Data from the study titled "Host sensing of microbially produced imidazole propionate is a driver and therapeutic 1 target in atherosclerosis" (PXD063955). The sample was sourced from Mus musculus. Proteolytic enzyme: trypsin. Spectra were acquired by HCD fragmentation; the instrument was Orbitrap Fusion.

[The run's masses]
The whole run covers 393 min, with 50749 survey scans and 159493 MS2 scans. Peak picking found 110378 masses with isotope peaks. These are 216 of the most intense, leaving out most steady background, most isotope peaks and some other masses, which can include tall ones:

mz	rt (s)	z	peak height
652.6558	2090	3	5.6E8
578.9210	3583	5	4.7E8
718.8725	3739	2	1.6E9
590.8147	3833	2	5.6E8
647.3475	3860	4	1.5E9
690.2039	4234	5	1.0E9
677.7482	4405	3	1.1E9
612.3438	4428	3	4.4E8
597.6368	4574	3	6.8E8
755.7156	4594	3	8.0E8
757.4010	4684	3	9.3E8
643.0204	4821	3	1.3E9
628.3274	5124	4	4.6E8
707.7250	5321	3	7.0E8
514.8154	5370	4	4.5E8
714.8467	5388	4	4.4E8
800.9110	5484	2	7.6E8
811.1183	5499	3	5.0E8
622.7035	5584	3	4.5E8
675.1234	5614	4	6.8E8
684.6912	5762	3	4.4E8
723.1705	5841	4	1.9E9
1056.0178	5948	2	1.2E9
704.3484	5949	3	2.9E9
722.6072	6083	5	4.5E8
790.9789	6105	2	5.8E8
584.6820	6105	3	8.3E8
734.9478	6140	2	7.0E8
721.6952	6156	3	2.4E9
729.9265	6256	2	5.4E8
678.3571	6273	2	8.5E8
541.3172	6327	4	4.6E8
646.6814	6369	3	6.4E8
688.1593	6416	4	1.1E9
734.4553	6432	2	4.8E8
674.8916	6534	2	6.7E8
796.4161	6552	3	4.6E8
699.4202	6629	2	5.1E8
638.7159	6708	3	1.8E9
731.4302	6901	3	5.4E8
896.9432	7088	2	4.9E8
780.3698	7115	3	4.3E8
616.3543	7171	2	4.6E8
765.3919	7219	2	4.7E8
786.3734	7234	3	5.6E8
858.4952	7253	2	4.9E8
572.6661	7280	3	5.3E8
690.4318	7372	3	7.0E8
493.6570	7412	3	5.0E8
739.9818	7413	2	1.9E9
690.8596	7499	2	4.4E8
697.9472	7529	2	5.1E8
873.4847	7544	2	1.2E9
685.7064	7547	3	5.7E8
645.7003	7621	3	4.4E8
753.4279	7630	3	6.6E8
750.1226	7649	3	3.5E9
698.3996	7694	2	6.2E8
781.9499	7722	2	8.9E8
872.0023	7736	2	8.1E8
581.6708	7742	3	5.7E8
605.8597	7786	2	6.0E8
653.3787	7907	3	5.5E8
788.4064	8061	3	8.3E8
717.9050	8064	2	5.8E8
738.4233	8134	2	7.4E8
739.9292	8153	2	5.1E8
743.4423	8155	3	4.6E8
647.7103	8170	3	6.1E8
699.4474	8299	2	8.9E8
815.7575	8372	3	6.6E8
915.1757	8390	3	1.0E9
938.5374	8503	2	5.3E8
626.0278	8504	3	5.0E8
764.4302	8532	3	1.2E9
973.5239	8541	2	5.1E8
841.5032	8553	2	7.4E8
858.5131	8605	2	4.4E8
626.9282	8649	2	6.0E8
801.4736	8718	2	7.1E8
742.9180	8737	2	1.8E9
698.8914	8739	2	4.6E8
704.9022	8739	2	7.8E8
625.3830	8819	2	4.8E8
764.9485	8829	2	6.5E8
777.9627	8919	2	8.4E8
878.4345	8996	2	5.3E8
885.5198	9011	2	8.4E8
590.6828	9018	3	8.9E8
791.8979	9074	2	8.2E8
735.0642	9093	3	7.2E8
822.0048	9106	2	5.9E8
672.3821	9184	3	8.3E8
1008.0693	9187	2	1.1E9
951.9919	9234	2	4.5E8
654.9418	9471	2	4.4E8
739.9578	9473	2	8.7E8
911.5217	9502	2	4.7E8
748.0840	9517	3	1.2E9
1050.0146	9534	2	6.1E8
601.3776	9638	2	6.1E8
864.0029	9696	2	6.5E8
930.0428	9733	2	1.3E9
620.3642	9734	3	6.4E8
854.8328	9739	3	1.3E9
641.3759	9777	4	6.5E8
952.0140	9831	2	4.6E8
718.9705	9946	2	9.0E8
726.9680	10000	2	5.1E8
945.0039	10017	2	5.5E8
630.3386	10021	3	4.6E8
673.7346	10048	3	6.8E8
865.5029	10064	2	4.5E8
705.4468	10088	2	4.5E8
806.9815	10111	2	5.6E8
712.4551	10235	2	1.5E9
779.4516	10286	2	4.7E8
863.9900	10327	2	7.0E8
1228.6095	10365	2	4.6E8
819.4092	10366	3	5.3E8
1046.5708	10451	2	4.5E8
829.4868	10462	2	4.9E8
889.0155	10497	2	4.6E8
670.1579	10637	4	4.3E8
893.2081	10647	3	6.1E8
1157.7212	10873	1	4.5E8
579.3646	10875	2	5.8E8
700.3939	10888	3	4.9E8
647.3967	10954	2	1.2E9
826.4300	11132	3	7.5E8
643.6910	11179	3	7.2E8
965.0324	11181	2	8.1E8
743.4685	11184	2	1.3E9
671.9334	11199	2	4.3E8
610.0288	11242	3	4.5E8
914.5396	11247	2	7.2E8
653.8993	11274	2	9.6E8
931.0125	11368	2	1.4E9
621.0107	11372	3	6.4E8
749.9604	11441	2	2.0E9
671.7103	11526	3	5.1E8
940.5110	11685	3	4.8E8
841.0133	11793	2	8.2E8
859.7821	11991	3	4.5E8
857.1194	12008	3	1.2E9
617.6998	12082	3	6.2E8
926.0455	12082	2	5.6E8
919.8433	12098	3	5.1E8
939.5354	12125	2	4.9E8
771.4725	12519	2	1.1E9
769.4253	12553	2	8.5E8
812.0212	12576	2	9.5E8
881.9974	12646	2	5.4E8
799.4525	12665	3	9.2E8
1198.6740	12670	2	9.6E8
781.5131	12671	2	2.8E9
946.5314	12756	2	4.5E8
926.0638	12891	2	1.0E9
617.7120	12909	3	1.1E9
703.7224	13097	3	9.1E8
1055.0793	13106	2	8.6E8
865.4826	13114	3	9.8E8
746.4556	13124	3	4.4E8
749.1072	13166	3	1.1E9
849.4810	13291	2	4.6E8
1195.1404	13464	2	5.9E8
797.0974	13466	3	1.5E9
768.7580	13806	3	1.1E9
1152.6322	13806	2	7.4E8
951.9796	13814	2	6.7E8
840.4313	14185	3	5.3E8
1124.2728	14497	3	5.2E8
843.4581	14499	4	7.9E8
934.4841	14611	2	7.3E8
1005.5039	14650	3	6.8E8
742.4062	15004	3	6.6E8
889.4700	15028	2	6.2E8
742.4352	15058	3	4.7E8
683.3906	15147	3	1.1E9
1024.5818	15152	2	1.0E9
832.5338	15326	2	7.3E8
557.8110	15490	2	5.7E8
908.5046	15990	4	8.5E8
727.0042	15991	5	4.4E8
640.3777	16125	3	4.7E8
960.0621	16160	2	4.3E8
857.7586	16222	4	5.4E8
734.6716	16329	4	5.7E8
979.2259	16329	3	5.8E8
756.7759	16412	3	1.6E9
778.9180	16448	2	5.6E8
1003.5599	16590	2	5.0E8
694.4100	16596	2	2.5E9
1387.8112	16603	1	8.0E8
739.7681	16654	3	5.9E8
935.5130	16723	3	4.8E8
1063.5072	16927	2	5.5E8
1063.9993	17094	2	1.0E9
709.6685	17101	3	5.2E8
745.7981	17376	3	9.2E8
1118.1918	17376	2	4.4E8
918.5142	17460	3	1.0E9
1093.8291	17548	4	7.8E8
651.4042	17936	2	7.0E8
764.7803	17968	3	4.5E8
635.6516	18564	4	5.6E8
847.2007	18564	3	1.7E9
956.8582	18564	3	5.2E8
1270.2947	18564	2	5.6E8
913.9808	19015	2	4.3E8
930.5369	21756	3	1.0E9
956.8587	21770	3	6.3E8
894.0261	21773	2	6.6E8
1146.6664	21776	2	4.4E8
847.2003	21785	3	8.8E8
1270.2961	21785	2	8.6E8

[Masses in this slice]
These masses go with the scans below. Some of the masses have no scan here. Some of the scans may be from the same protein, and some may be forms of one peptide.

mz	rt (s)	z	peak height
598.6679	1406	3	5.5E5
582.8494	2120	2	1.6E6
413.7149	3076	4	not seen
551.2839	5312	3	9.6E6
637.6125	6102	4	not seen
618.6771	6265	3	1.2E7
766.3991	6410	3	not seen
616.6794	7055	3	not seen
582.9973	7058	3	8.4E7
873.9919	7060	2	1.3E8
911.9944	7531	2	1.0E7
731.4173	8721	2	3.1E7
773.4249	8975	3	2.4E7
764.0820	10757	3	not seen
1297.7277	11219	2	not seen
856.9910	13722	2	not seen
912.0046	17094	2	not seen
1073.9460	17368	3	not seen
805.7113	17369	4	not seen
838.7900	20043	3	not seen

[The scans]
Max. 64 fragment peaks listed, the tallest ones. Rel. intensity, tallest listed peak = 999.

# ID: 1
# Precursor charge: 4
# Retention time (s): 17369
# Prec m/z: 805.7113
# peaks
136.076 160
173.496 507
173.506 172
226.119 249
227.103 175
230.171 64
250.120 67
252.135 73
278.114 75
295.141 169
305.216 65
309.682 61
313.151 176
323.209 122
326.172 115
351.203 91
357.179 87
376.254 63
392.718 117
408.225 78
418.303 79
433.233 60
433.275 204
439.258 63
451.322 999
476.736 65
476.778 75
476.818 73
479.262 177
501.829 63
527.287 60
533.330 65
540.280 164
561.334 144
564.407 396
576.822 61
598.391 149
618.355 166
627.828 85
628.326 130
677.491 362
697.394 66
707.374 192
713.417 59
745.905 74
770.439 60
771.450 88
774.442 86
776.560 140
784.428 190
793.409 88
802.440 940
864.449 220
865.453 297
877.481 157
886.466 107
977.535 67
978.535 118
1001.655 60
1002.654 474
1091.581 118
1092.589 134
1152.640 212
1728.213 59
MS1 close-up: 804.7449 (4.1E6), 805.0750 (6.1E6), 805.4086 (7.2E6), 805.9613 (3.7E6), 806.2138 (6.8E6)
Candidate peptides:
#1 [TMTpro]-QQGPSPPGVQLDVAPQSLNPEVLLK[TMTpro]: highly likely, 90%
Peak annotations: 451.322 is y1, 564.407 is y2, 677.491 is y3, 776.560 is y4, 1002.654 is y6, 501.829 is y6²⁺, 433.275 is b1, 561.334 is b2, 618.355 is b3, 802.440 is b5, 1152.640 is b9, 697.394 is b4-H2O, 784.428 is b5-H2O, 978.535 is b7-H2O, 774.442 is a5, 226.119 is internal PQ, 227.103 is internal PE, 252.135 is internal PPG, 295.141 is internal PQS-H2O, 313.151 is internal PQS, 326.172 is internal PEV, 351.203 is internal PPGV, 357.179 is internal QLD, 439.258 is internal PEVL, 479.262 is internal PPGVQ, 540.280 is internal PQSLN, 305.216 is intact tag

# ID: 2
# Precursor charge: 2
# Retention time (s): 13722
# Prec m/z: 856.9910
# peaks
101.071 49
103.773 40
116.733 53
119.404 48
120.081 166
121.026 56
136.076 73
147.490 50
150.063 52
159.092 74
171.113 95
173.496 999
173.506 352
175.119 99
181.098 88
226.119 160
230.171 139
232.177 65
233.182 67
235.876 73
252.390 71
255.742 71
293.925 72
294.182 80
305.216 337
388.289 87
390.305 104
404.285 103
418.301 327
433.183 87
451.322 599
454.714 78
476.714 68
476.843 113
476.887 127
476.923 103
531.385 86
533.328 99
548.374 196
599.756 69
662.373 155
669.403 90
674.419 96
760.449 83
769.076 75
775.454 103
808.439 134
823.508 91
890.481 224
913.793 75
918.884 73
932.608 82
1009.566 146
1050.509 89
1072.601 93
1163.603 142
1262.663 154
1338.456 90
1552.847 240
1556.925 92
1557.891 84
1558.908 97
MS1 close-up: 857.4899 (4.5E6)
Candidate peptides:
#1 [TMTpro]-LDELDC[Carbamidomethyl]LVK[TMTpro]: almost certain, 99%
Peak annotations: 451.322 is y1, 823.508 is y4, 418.301 is b1, 533.328 is b2, 662.373 is b3, 775.454 is b4, 890.481 is b5, 1050.509 is b6, 1163.603 is b7, 1262.663 is b8, 390.305 is a1, 305.216 is intact tag

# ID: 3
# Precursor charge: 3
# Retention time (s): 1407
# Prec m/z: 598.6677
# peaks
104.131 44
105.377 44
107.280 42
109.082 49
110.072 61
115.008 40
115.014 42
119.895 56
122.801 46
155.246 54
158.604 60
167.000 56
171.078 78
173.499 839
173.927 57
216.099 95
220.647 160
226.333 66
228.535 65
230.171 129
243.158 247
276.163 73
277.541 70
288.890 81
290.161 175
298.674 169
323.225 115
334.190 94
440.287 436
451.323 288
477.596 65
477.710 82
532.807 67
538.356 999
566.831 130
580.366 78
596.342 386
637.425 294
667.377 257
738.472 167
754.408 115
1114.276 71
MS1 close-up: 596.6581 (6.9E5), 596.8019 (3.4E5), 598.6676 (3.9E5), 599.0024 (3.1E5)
Candidate peptides:
#1 [TMTpro]-YQASTSNTVSK[TMTpro]: almost certain, 99%
Peak annotations: 451.323 is y1, 538.356 is y2, 637.425 is y3, 738.472 is y4, 596.342 is b2, 667.377 is b3, 754.408 is b4, 440.287 is a1, 216.099 is internal NT

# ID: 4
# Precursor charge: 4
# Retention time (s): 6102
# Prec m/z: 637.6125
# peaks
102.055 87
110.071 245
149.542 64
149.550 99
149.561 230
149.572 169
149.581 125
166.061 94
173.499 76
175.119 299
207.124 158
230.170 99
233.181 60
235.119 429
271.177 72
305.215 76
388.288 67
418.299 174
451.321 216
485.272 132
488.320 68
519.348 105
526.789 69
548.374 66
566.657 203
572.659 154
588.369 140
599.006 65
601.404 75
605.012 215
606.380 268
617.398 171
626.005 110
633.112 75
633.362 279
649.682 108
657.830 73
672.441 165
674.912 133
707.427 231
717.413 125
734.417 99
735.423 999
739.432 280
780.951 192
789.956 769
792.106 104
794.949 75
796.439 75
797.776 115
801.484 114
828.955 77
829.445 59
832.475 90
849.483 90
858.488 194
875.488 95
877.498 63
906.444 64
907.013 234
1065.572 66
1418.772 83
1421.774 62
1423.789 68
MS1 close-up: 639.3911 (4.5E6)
Candidate peptides:
#1 [TMTpro]-LTSEPHTEDK[TMTpro]EALVTIR: almost certain, 99%
Peak annotations: 175.119 is y1, 488.320 is y4, 601.404 is y5, 672.441 is y6, 801.484 is y7, 617.398 is y8²⁺, 674.912 is y9²⁺, 739.432 is y10²⁺, 789.956 is y11²⁺, 858.488 is y12²⁺, 572.659 is y12³⁺, 907.013 is y13²⁺, 605.012 is y13³⁺, 1065.572 is y16²⁺, 418.299 is b1, 519.348 is b2, 606.380 is b3, 735.423 is b4, 832.475 is b5, 485.272 is b6²⁺, 657.830 is b9²⁺, 626.005 is b11³⁺, 649.682 is b12³⁺, 271.177 is y2-NH3, 780.951 is y11-H2O²⁺, 849.483 is y12-H2O²⁺, 588.369 is b3-H2O, 717.413 is b4-H2O, 526.789 is b7-H2O²⁺, 707.427 is a4, 633.112 is p-H2O⁴⁺, 633.362 is p-NH3⁴⁺, 207.124 is internal PH-CO, 235.119 is internal PH, 102.055 is imm. E, 110.071 is imm. H, 305.215 is intact tag

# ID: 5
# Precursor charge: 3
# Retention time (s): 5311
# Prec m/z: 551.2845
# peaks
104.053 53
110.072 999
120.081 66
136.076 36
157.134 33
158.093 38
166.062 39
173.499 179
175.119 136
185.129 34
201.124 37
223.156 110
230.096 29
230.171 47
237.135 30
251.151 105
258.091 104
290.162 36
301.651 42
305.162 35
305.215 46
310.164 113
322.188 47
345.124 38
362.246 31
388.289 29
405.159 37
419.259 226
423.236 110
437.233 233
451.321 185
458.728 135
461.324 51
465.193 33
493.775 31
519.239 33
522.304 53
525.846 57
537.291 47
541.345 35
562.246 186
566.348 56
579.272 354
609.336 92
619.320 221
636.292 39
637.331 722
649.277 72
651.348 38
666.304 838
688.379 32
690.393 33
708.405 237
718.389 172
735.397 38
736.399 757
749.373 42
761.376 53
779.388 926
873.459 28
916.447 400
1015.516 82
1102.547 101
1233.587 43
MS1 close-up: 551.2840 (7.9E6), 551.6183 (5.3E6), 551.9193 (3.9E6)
Candidate peptides:
#1 [TMTpro]-NMSVHLSPC[Carbamidomethyl]FR: almost certain, 99%
Peak annotations: 175.119 is y1, 322.188 is y2, 579.272 is y4, 666.304 is y5, 779.388 is y6, 916.447 is y7, 458.728 is y7²⁺, 1015.516 is y8, 1102.547 is y9, 1233.587 is y10, 419.259 is b1, 637.331 is b3, 736.399 is b4, 873.459 is b5, 437.233 is b5²⁺, 493.775 is b6²⁺, 537.291 is b7²⁺, 158.093 is y1-NH3, 305.162 is y2-NH3, 465.193 is y3-NH3, 562.246 is y4-NH3, 649.277 is y5-NH3, 761.376 is y6-H2O, 619.320 is b3-H2O, 718.389 is b4-H2O, 522.304 is a2, 609.336 is a3, 708.405 is a4, 201.124 is internal LS, 223.156 is internal HL-CO, 230.096 is internal PC[Carbamidomethyl]-CO, 237.135 is internal VH, 251.151 is internal HL, 258.091 is internal PC[Carbamidomethyl], 345.124 is internal SPC[Carbamidomethyl], 405.159 is internal PC[Carbamidomethyl]F, 104.053 is imm. M, 110.072 is imm. H, 120.081 is imm. F, 305.215 is intact tag

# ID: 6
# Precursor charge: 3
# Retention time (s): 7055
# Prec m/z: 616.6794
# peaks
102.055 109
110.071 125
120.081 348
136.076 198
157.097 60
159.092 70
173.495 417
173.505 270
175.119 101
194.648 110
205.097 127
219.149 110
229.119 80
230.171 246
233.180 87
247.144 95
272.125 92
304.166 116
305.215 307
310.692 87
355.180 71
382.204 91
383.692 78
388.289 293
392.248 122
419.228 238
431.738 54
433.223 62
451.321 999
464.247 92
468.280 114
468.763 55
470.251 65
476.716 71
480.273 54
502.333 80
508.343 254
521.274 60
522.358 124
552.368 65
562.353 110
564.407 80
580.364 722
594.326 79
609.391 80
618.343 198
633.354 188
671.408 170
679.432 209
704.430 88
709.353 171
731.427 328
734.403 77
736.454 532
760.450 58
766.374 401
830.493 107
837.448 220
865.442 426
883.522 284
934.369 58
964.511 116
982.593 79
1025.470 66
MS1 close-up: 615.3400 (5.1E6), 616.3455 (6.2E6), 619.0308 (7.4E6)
Candidate peptides:
#1 [TMTpro]-SPELVEAM[Oxidation]YGK[TMTpro]: highly likely, 90%
Peak annotations: 451.321 is y1, 508.343 is y2, 671.408 is y3, 392.248 is b1, 618.343 is b3, 731.427 is b4, 830.493 is b5, 102.055 is imm. E, 136.076 is imm. Y, 305.215 is intact tag

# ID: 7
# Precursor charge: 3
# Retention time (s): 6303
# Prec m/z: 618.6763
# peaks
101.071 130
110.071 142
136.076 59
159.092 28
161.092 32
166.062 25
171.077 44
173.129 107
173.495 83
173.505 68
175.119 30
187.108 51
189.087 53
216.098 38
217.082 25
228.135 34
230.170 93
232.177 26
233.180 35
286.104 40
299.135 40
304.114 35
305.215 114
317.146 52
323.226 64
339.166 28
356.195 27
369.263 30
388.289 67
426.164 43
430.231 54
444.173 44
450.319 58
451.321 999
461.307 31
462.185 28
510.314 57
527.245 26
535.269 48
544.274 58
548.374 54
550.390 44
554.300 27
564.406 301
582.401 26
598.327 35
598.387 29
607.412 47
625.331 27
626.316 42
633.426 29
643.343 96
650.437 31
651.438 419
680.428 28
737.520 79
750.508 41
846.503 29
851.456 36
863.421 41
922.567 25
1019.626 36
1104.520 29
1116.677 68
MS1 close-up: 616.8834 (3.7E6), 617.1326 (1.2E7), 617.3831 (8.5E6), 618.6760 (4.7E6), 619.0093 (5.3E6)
Candidate peptides: no confident match

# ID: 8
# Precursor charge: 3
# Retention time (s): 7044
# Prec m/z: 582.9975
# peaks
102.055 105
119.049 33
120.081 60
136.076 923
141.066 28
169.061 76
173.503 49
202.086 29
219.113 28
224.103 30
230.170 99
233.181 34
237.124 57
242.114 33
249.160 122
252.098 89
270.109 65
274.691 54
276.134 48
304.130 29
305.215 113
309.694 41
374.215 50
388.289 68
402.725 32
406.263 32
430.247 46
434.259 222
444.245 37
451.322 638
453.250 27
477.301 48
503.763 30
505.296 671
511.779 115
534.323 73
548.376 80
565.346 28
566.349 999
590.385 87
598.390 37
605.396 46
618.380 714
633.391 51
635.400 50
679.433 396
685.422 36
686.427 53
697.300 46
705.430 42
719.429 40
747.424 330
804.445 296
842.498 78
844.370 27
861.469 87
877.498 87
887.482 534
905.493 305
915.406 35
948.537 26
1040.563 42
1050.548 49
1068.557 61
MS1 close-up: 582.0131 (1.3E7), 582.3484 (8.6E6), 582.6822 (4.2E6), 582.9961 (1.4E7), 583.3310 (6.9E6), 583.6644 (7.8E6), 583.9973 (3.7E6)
Candidate peptides:
#1 [TMTpro]-EAIEGTYIDK[TMTpro]: almost certain, 99%
Peak annotations: 451.322 is y1, 566.349 is y2, 679.433 is y3, 842.498 is y4, 434.259 is b1, 505.296 is b2, 618.380 is b3, 747.424 is b4, 804.445 is b5, 905.493 is b6, 1068.557 is b7, 887.482 is b6-H2O, 1050.548 is b7-H2O, 406.263 is a1, 477.301 is a2, 590.385 is a3, 719.429 is a4, 877.498 is a6, 1040.563 is a7, 102.055 is imm. E, 136.076 is imm. Y, 305.215 is intact tag

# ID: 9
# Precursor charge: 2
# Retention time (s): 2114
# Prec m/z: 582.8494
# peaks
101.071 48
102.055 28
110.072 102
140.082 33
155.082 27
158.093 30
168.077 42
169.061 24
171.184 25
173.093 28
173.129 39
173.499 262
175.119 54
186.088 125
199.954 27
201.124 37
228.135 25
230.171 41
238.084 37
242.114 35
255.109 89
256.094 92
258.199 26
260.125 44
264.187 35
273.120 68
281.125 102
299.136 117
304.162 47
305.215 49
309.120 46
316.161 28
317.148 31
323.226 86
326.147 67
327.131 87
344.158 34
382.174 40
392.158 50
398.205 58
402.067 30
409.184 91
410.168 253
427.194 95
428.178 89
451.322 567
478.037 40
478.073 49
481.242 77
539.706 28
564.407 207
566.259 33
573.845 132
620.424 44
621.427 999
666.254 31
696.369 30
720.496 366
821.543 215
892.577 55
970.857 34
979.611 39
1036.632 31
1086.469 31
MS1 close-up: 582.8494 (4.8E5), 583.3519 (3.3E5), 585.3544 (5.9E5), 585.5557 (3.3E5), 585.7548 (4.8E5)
Candidate peptides:
#1 QGSATVGLK[TMTpro]: almost certain, 99%
Peak annotations: 451.322 is y1, 564.407 is y2, 621.427 is y3, 720.496 is y4, 821.543 is y5, 892.577 is y6, 979.611 is y7, 1036.632 is y8, 186.088 is b2, 273.120 is b3, 344.158 is b4, 168.077 is b2-H2O, 169.061 is b2-NH3, 255.109 is b3-H2O, 256.094 is b3-NH3, 326.147 is b4-H2O, 327.131 is b4-NH3, 427.194 is b5-H2O, 428.178 is b5-NH3, 696.369 is b8-H2O, 101.071 is a1, 158.093 is a2, 316.161 is a4, 573.845 is p-H2O²⁺, 155.082 is internal AT-H2O, 173.093 is internal AT, 173.129 is internal TV-CO, 201.124 is internal TV, 242.114 is internal SAT-H2O, 260.125 is internal SAT, 317.148 is internal GSAT, 305.215 is intact tag

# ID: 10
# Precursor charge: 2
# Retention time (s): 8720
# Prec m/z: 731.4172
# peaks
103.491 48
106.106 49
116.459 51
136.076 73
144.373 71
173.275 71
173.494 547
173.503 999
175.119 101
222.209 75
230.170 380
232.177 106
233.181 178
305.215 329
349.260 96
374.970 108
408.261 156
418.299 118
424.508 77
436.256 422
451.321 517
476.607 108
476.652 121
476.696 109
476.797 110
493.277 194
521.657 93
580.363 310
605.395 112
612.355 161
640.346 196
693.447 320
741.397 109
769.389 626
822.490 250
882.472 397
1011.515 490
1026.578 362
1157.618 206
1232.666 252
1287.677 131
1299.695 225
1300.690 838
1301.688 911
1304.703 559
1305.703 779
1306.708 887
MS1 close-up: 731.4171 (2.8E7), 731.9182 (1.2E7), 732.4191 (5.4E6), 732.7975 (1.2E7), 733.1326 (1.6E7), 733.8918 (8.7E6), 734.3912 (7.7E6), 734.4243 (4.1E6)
Candidate peptides:
#1 [TMTpro]-MGFEIEK[TMTpro]: almost certain, 99%
Peak annotations: 451.321 is y1, 580.363 is y2, 693.447 is y3, 822.490 is y4, 1026.578 is y6, 436.256 is b1, 493.277 is b2, 640.346 is b3, 769.389 is b4, 882.472 is b5, 1011.515 is b6, 408.261 is a1, 612.355 is a3, 741.397 is a4, 305.215 is intact tag

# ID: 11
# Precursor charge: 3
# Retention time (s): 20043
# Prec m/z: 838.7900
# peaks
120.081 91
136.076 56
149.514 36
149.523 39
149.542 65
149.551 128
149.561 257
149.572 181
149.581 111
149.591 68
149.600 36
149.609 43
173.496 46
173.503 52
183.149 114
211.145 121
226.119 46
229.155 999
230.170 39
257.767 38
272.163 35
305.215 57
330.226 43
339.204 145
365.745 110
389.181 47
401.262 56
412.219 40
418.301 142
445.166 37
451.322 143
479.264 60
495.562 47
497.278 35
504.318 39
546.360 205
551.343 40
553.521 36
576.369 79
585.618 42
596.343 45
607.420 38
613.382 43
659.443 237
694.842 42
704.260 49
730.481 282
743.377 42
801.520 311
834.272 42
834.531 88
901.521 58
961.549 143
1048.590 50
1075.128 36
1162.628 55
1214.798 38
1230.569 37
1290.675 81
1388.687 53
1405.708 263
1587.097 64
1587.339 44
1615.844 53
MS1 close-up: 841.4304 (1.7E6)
Candidate peptides:
#1 [TMTpro]-LQIAAC[Carbamidomethyl]SNQDPLQGTTGLIPL: almost certain, 99%
Peak annotations: 229.155 is y2, 418.301 is b1, 546.360 is b2, 659.443 is b3, 730.481 is b4, 801.520 is b5, 961.549 is b6, 1048.590 is b7, 1162.628 is b8, 1290.675 is b9, 1405.708 is b10, 1615.844 is b12, 211.145 is y2-H2O, 1388.687 is b10-NH3, 272.163 is internal TGL, 339.204 is internal PLQ, 445.166 is internal SNQD, 305.215 is intact tag

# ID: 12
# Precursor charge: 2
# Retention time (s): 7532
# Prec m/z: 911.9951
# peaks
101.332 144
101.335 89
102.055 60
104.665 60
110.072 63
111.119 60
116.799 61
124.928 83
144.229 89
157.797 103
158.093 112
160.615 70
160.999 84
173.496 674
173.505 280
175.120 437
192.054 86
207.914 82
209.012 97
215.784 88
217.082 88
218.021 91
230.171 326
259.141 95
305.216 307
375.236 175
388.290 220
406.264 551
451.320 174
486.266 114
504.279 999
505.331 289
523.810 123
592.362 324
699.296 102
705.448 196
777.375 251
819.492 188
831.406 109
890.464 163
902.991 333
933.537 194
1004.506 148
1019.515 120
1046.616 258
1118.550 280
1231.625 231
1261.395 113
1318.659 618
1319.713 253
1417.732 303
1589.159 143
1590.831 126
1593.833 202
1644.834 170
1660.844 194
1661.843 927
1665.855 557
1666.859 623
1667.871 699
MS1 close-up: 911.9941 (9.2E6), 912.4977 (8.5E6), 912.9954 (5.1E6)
Candidate peptides:
#1 [TMTpro]-TVSLNNLSADEVTR: almost certain, 99%
Peak annotations: 175.120 is y1, 375.236 is y3, 504.279 is y4, 777.375 is y7, 890.464 is y8, 1004.506 is y9, 1118.550 is y10, 1231.625 is y11, 1318.659 is y12, 1417.732 is y13, 406.264 is b1, 505.331 is b2, 592.362 is b3, 705.448 is b4, 819.492 is b5, 933.537 is b6, 1046.616 is b7, 1319.713 is b10, 158.093 is y1-NH3, 259.141 is y2-NH3, 486.266 is y4-H2O, 902.991 is p-H2O²⁺, 102.055 is imm. E, 305.216 is intact tag

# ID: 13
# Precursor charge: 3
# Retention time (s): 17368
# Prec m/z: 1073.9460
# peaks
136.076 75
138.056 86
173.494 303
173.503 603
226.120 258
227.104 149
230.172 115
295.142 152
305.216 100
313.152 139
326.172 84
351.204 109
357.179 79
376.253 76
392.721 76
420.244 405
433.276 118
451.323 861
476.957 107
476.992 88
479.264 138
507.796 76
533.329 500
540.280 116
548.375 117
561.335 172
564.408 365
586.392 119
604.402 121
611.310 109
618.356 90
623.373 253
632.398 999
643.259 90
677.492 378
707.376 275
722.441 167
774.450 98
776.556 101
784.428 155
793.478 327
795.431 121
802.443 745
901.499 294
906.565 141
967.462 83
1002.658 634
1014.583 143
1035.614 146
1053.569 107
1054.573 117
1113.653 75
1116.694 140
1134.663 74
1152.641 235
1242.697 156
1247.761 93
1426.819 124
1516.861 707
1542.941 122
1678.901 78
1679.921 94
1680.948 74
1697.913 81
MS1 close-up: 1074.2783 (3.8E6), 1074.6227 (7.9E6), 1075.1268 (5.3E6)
The same neutral mass as scan 1, in a different charge state and at about the same time. Recurring here: that scan's b3, b5, b9, y1, y2, y3, y4 and y6.
Candidate peptides:
#1 [TMTpro]-QQGPSPPGVQLDVAPQSLNPEVLLK[TMTpro]: almost certain, 99%
Peak annotations: 451.323 is y1, 564.408 is y2, 677.492 is y3, 776.556 is y4, 1002.658 is y6, 1116.694 is y7, 433.276 is b1, 561.335 is b2, 618.356 is b3, 802.443 is b5, 1053.569 is b8, 1152.641 is b9, 784.428 is b5-H2O, 774.450 is a5, 295.142 is internal PQS-H2O, 313.152 is internal PQS, 326.172 is internal PEV, 351.204 is internal PPGV, 357.179 is internal QLD, 479.264 is internal PPGVQ, 540.280 is internal PQSLN, 305.216 is intact tag, 1054.573 is b8 M+1
Looks chimeric with: [TMTpro]-DIVPGDIVEIAVGDK[TMTpro] [z=2] - 533.329 is b2, 623.373 is y3, 632.398 is b3, 722.441 is y4, 793.478 is y5, 901.499 is b6, 906.565 is y6, 1014.583 is b7, 1035.614 is y7, 1113.653 is b8, 1242.697 is b9, 1247.761 is y9, 1426.819 is b11, 1516.861 is y12

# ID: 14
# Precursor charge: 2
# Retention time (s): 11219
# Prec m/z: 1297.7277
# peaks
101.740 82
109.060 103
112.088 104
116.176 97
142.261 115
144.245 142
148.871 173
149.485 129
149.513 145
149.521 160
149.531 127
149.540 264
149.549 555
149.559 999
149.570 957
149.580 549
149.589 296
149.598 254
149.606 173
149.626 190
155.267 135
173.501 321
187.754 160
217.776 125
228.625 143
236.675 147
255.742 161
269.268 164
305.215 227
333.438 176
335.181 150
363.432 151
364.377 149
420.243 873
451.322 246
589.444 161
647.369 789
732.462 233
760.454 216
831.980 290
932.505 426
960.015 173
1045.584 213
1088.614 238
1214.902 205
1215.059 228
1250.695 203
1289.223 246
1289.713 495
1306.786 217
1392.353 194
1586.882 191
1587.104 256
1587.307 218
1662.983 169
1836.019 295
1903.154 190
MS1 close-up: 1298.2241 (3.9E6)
Candidate peptides:
#1 [TMTpro]-DVQIGDIVTVGEC[Carbamidomethyl]RPLSK[TMTpro]: highly likely, 90%
Peak annotations: 451.322 is y1, 1250.695 is y8, 1662.983 is y12, 831.980 is y12²⁺, 420.243 is b1, 647.369 is b3, 760.454 is b4, 932.505 is b6, 1045.584 is b7, 732.462 is a4, 1289.223 is p-NH3²⁺, 112.088 is imm. R-NH3, 305.215 is intact tag

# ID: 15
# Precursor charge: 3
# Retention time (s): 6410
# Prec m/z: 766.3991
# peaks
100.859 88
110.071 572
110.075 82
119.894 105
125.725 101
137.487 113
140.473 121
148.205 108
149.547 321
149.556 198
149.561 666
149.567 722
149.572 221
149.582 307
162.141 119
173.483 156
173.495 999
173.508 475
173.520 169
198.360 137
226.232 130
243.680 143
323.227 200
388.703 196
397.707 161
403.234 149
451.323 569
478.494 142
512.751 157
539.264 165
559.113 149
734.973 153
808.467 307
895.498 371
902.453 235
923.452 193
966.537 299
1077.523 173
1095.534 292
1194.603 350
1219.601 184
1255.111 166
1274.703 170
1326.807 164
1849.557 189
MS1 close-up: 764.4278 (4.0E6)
Candidate peptides:
#1 [TMTpro]-EC[Carbamidomethyl]TVETAVHASGWNK[TMTpro]: almost certain, 99%
Peak annotations: 451.323 is y1, 808.467 is y4, 895.498 is y5, 966.537 is y6, 923.452 is b5, 1095.534 is b7, 1194.603 is b8, 1077.523 is b7-H2O, 110.071 is imm. H

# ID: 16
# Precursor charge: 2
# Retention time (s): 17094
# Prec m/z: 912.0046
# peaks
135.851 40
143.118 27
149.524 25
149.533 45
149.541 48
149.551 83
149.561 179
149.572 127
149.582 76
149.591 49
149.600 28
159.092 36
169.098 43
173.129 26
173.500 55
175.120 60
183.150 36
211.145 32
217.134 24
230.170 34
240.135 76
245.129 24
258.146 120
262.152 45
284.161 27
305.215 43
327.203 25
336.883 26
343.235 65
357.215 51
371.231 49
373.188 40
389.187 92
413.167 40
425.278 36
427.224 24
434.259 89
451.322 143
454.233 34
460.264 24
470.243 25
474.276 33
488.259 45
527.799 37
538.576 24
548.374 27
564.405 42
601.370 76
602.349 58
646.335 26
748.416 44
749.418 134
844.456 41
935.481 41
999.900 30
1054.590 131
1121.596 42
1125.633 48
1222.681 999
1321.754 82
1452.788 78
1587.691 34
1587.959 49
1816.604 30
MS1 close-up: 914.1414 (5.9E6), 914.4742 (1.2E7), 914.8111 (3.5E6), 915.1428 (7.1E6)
Candidate peptides:
#1 LSGIMVPAPIQDLEALR: almost certain, 99%
Peak annotations: 175.120 is y1, 601.370 is y5, 844.456 is y7, 1054.590 is y9, 527.799 is y9²⁺, 1125.633 is y10, 1222.681 is y11, 1321.754 is y12, 1452.788 is y13, 258.146 is b3, 371.231 is b4, 240.135 is b3-H2O, 173.129 is a2, 343.235 is a4, 169.098 is internal PA, 183.150 is internal PI-CO, 211.145 is internal PI, 389.187 is internal SGIM, 454.233 is internal PIQD

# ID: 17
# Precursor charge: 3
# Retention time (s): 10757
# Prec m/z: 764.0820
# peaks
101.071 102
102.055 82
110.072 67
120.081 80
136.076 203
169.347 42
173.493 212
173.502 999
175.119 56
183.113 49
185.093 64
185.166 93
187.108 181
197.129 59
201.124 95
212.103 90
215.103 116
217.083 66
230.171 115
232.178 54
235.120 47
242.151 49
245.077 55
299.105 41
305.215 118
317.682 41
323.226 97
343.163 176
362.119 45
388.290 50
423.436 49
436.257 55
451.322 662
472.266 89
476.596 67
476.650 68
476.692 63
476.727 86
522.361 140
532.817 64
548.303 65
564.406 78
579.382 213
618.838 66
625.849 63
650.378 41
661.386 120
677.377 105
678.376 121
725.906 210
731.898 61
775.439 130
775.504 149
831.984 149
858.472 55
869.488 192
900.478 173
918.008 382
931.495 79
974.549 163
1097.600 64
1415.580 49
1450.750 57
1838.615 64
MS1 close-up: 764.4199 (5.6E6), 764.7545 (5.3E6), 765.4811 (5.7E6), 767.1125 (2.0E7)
Candidate peptides:
#1 DVQIGDIVTVGEC[Carbamidomethyl]RPLSK[TMTpro]: almost certain, 98%
Peak annotations: 451.322 is y1, 532.817 is y6²⁺, 625.849 is y8²⁺, 725.906 is y10²⁺, 775.439 is y11²⁺, 831.984 is y12²⁺, 918.008 is y14²⁺, 974.549 is y15²⁺, 215.103 is b2, 343.163 is b3, 187.108 is a2, 101.071 is imm. Q, 102.055 is imm. E, 305.215 is intact tag

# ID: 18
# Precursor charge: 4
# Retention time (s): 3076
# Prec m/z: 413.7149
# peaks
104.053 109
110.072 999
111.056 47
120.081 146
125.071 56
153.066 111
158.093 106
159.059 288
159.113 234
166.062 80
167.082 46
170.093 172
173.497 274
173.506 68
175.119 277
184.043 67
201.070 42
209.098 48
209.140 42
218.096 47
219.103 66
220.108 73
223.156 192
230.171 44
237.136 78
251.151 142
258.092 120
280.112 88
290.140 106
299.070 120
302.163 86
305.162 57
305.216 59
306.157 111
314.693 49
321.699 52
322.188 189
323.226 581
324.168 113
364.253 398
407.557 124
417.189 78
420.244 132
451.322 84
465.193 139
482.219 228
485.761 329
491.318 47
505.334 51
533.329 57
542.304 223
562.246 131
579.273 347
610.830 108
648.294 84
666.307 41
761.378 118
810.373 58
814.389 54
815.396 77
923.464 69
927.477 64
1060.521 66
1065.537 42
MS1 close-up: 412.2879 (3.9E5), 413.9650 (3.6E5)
The same neutral mass as scan 5, at another charge, but 37 min earlier. Shared peaks include scan 5's y1, y2, y4 and y5.
Candidate peptides:
#1 [TMTpro]-NMSVHLSPC[Carbamidomethyl]FR: almost certain, 99%
Peak annotations: 175.119 is y1, 322.188 is y2, 482.219 is y3, 579.273 is y4, 290.140 is y4²⁺, 666.307 is y5, 306.157 is y7³⁺, 158.093 is y1-NH3, 305.162 is y2-NH3, 465.193 is y3-NH3, 562.246 is y4-NH3, 648.294 is y5-H2O, 761.378 is y6-H2O, 324.168 is internal SVH, 104.053 is imm. M, 110.072 is imm. H, 120.081 is imm. F, 305.216 is intact tag

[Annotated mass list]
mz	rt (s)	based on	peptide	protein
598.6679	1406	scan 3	[TMTpro]-YQASTSNTVSK[TMTpro]	Cavin2
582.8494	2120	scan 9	QGSATVGLK[TMTpro]	Psma1
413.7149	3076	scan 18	[TMTpro]-NMSVHLSPC[Carbamidomethyl]FR	Rps11
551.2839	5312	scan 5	[TMTpro]-NMSVHLSPC[Carbamidomethyl]FR	Rps11
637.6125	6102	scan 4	[TMTpro]-LTSEPHTEDK[TMTpro]EALVTIR	Atxn10
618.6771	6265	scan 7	unassigned	-
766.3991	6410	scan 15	[TMTpro]-EC[Carbamidomethyl]TVETAVHASGWNK[TMTpro]	Bcl2l13
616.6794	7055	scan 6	[TMTpro]-SPELVEAM[Oxidation]YGK[TMTpro]	Atxn10
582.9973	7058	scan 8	[TMTpro]-EAIEGTYIDK[TMTpro]	Rps11
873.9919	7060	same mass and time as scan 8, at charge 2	[TMTpro]-EAIEGTYIDK[TMTpro]	Rps11
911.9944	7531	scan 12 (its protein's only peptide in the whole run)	[TMTpro]-TVSLNNLSADEVTR	Ndufa2 (rests on one peptide)
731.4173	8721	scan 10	[TMTpro]-MGFEIEK[TMTpro]	Atxn10
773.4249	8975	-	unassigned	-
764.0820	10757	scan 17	DVQIGDIVTVGEC[Carbamidomethyl]RPLSK[TMTpro]	Rps11
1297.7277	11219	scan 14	[TMTpro]-DVQIGDIVTVGEC[Carbamidomethyl]RPLSK[TMTpro]	Rps11
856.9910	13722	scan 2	[TMTpro]-LDELDC[Carbamidomethyl]LVK[TMTpro]	Pank3
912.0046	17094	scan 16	LSGIMVPAPIQDLEALR	Atxn10
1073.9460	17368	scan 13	[TMTpro]-QQGPSPPGVQLDVAPQSLNPEVLLK[TMTpro]	Bcl2l13
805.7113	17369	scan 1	[TMTpro]-QQGPSPPGVQLDVAPQSLNPEVLLK[TMTpro]	Bcl2l13
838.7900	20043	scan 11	[TMTpro]-LQIAAC[Carbamidomethyl]SNQDPLQGTTGLIPL	Sod2

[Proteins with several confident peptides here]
- Scans 1, 13 and 15: 2 peptides of Bcl-2-like protein 13 (Bcl2l13, P59017). These scans cover residues 31-55 and 135-149 of its 434 residues.
- Scans 4, 6, 10 and 16: 4 peptides of Ataxin-10 (Atxn10, P28658). These scans cover residues 11-27, 227-237, 289-305 and 453-459 of its 475 residues.
- Scans 5, 8, 14, 17 and 18: 3 peptides of Small ribosomal subunit protein uS17 (Rps11, P62281). These scans cover residues 49-58 and 108-136 of its 158 residues.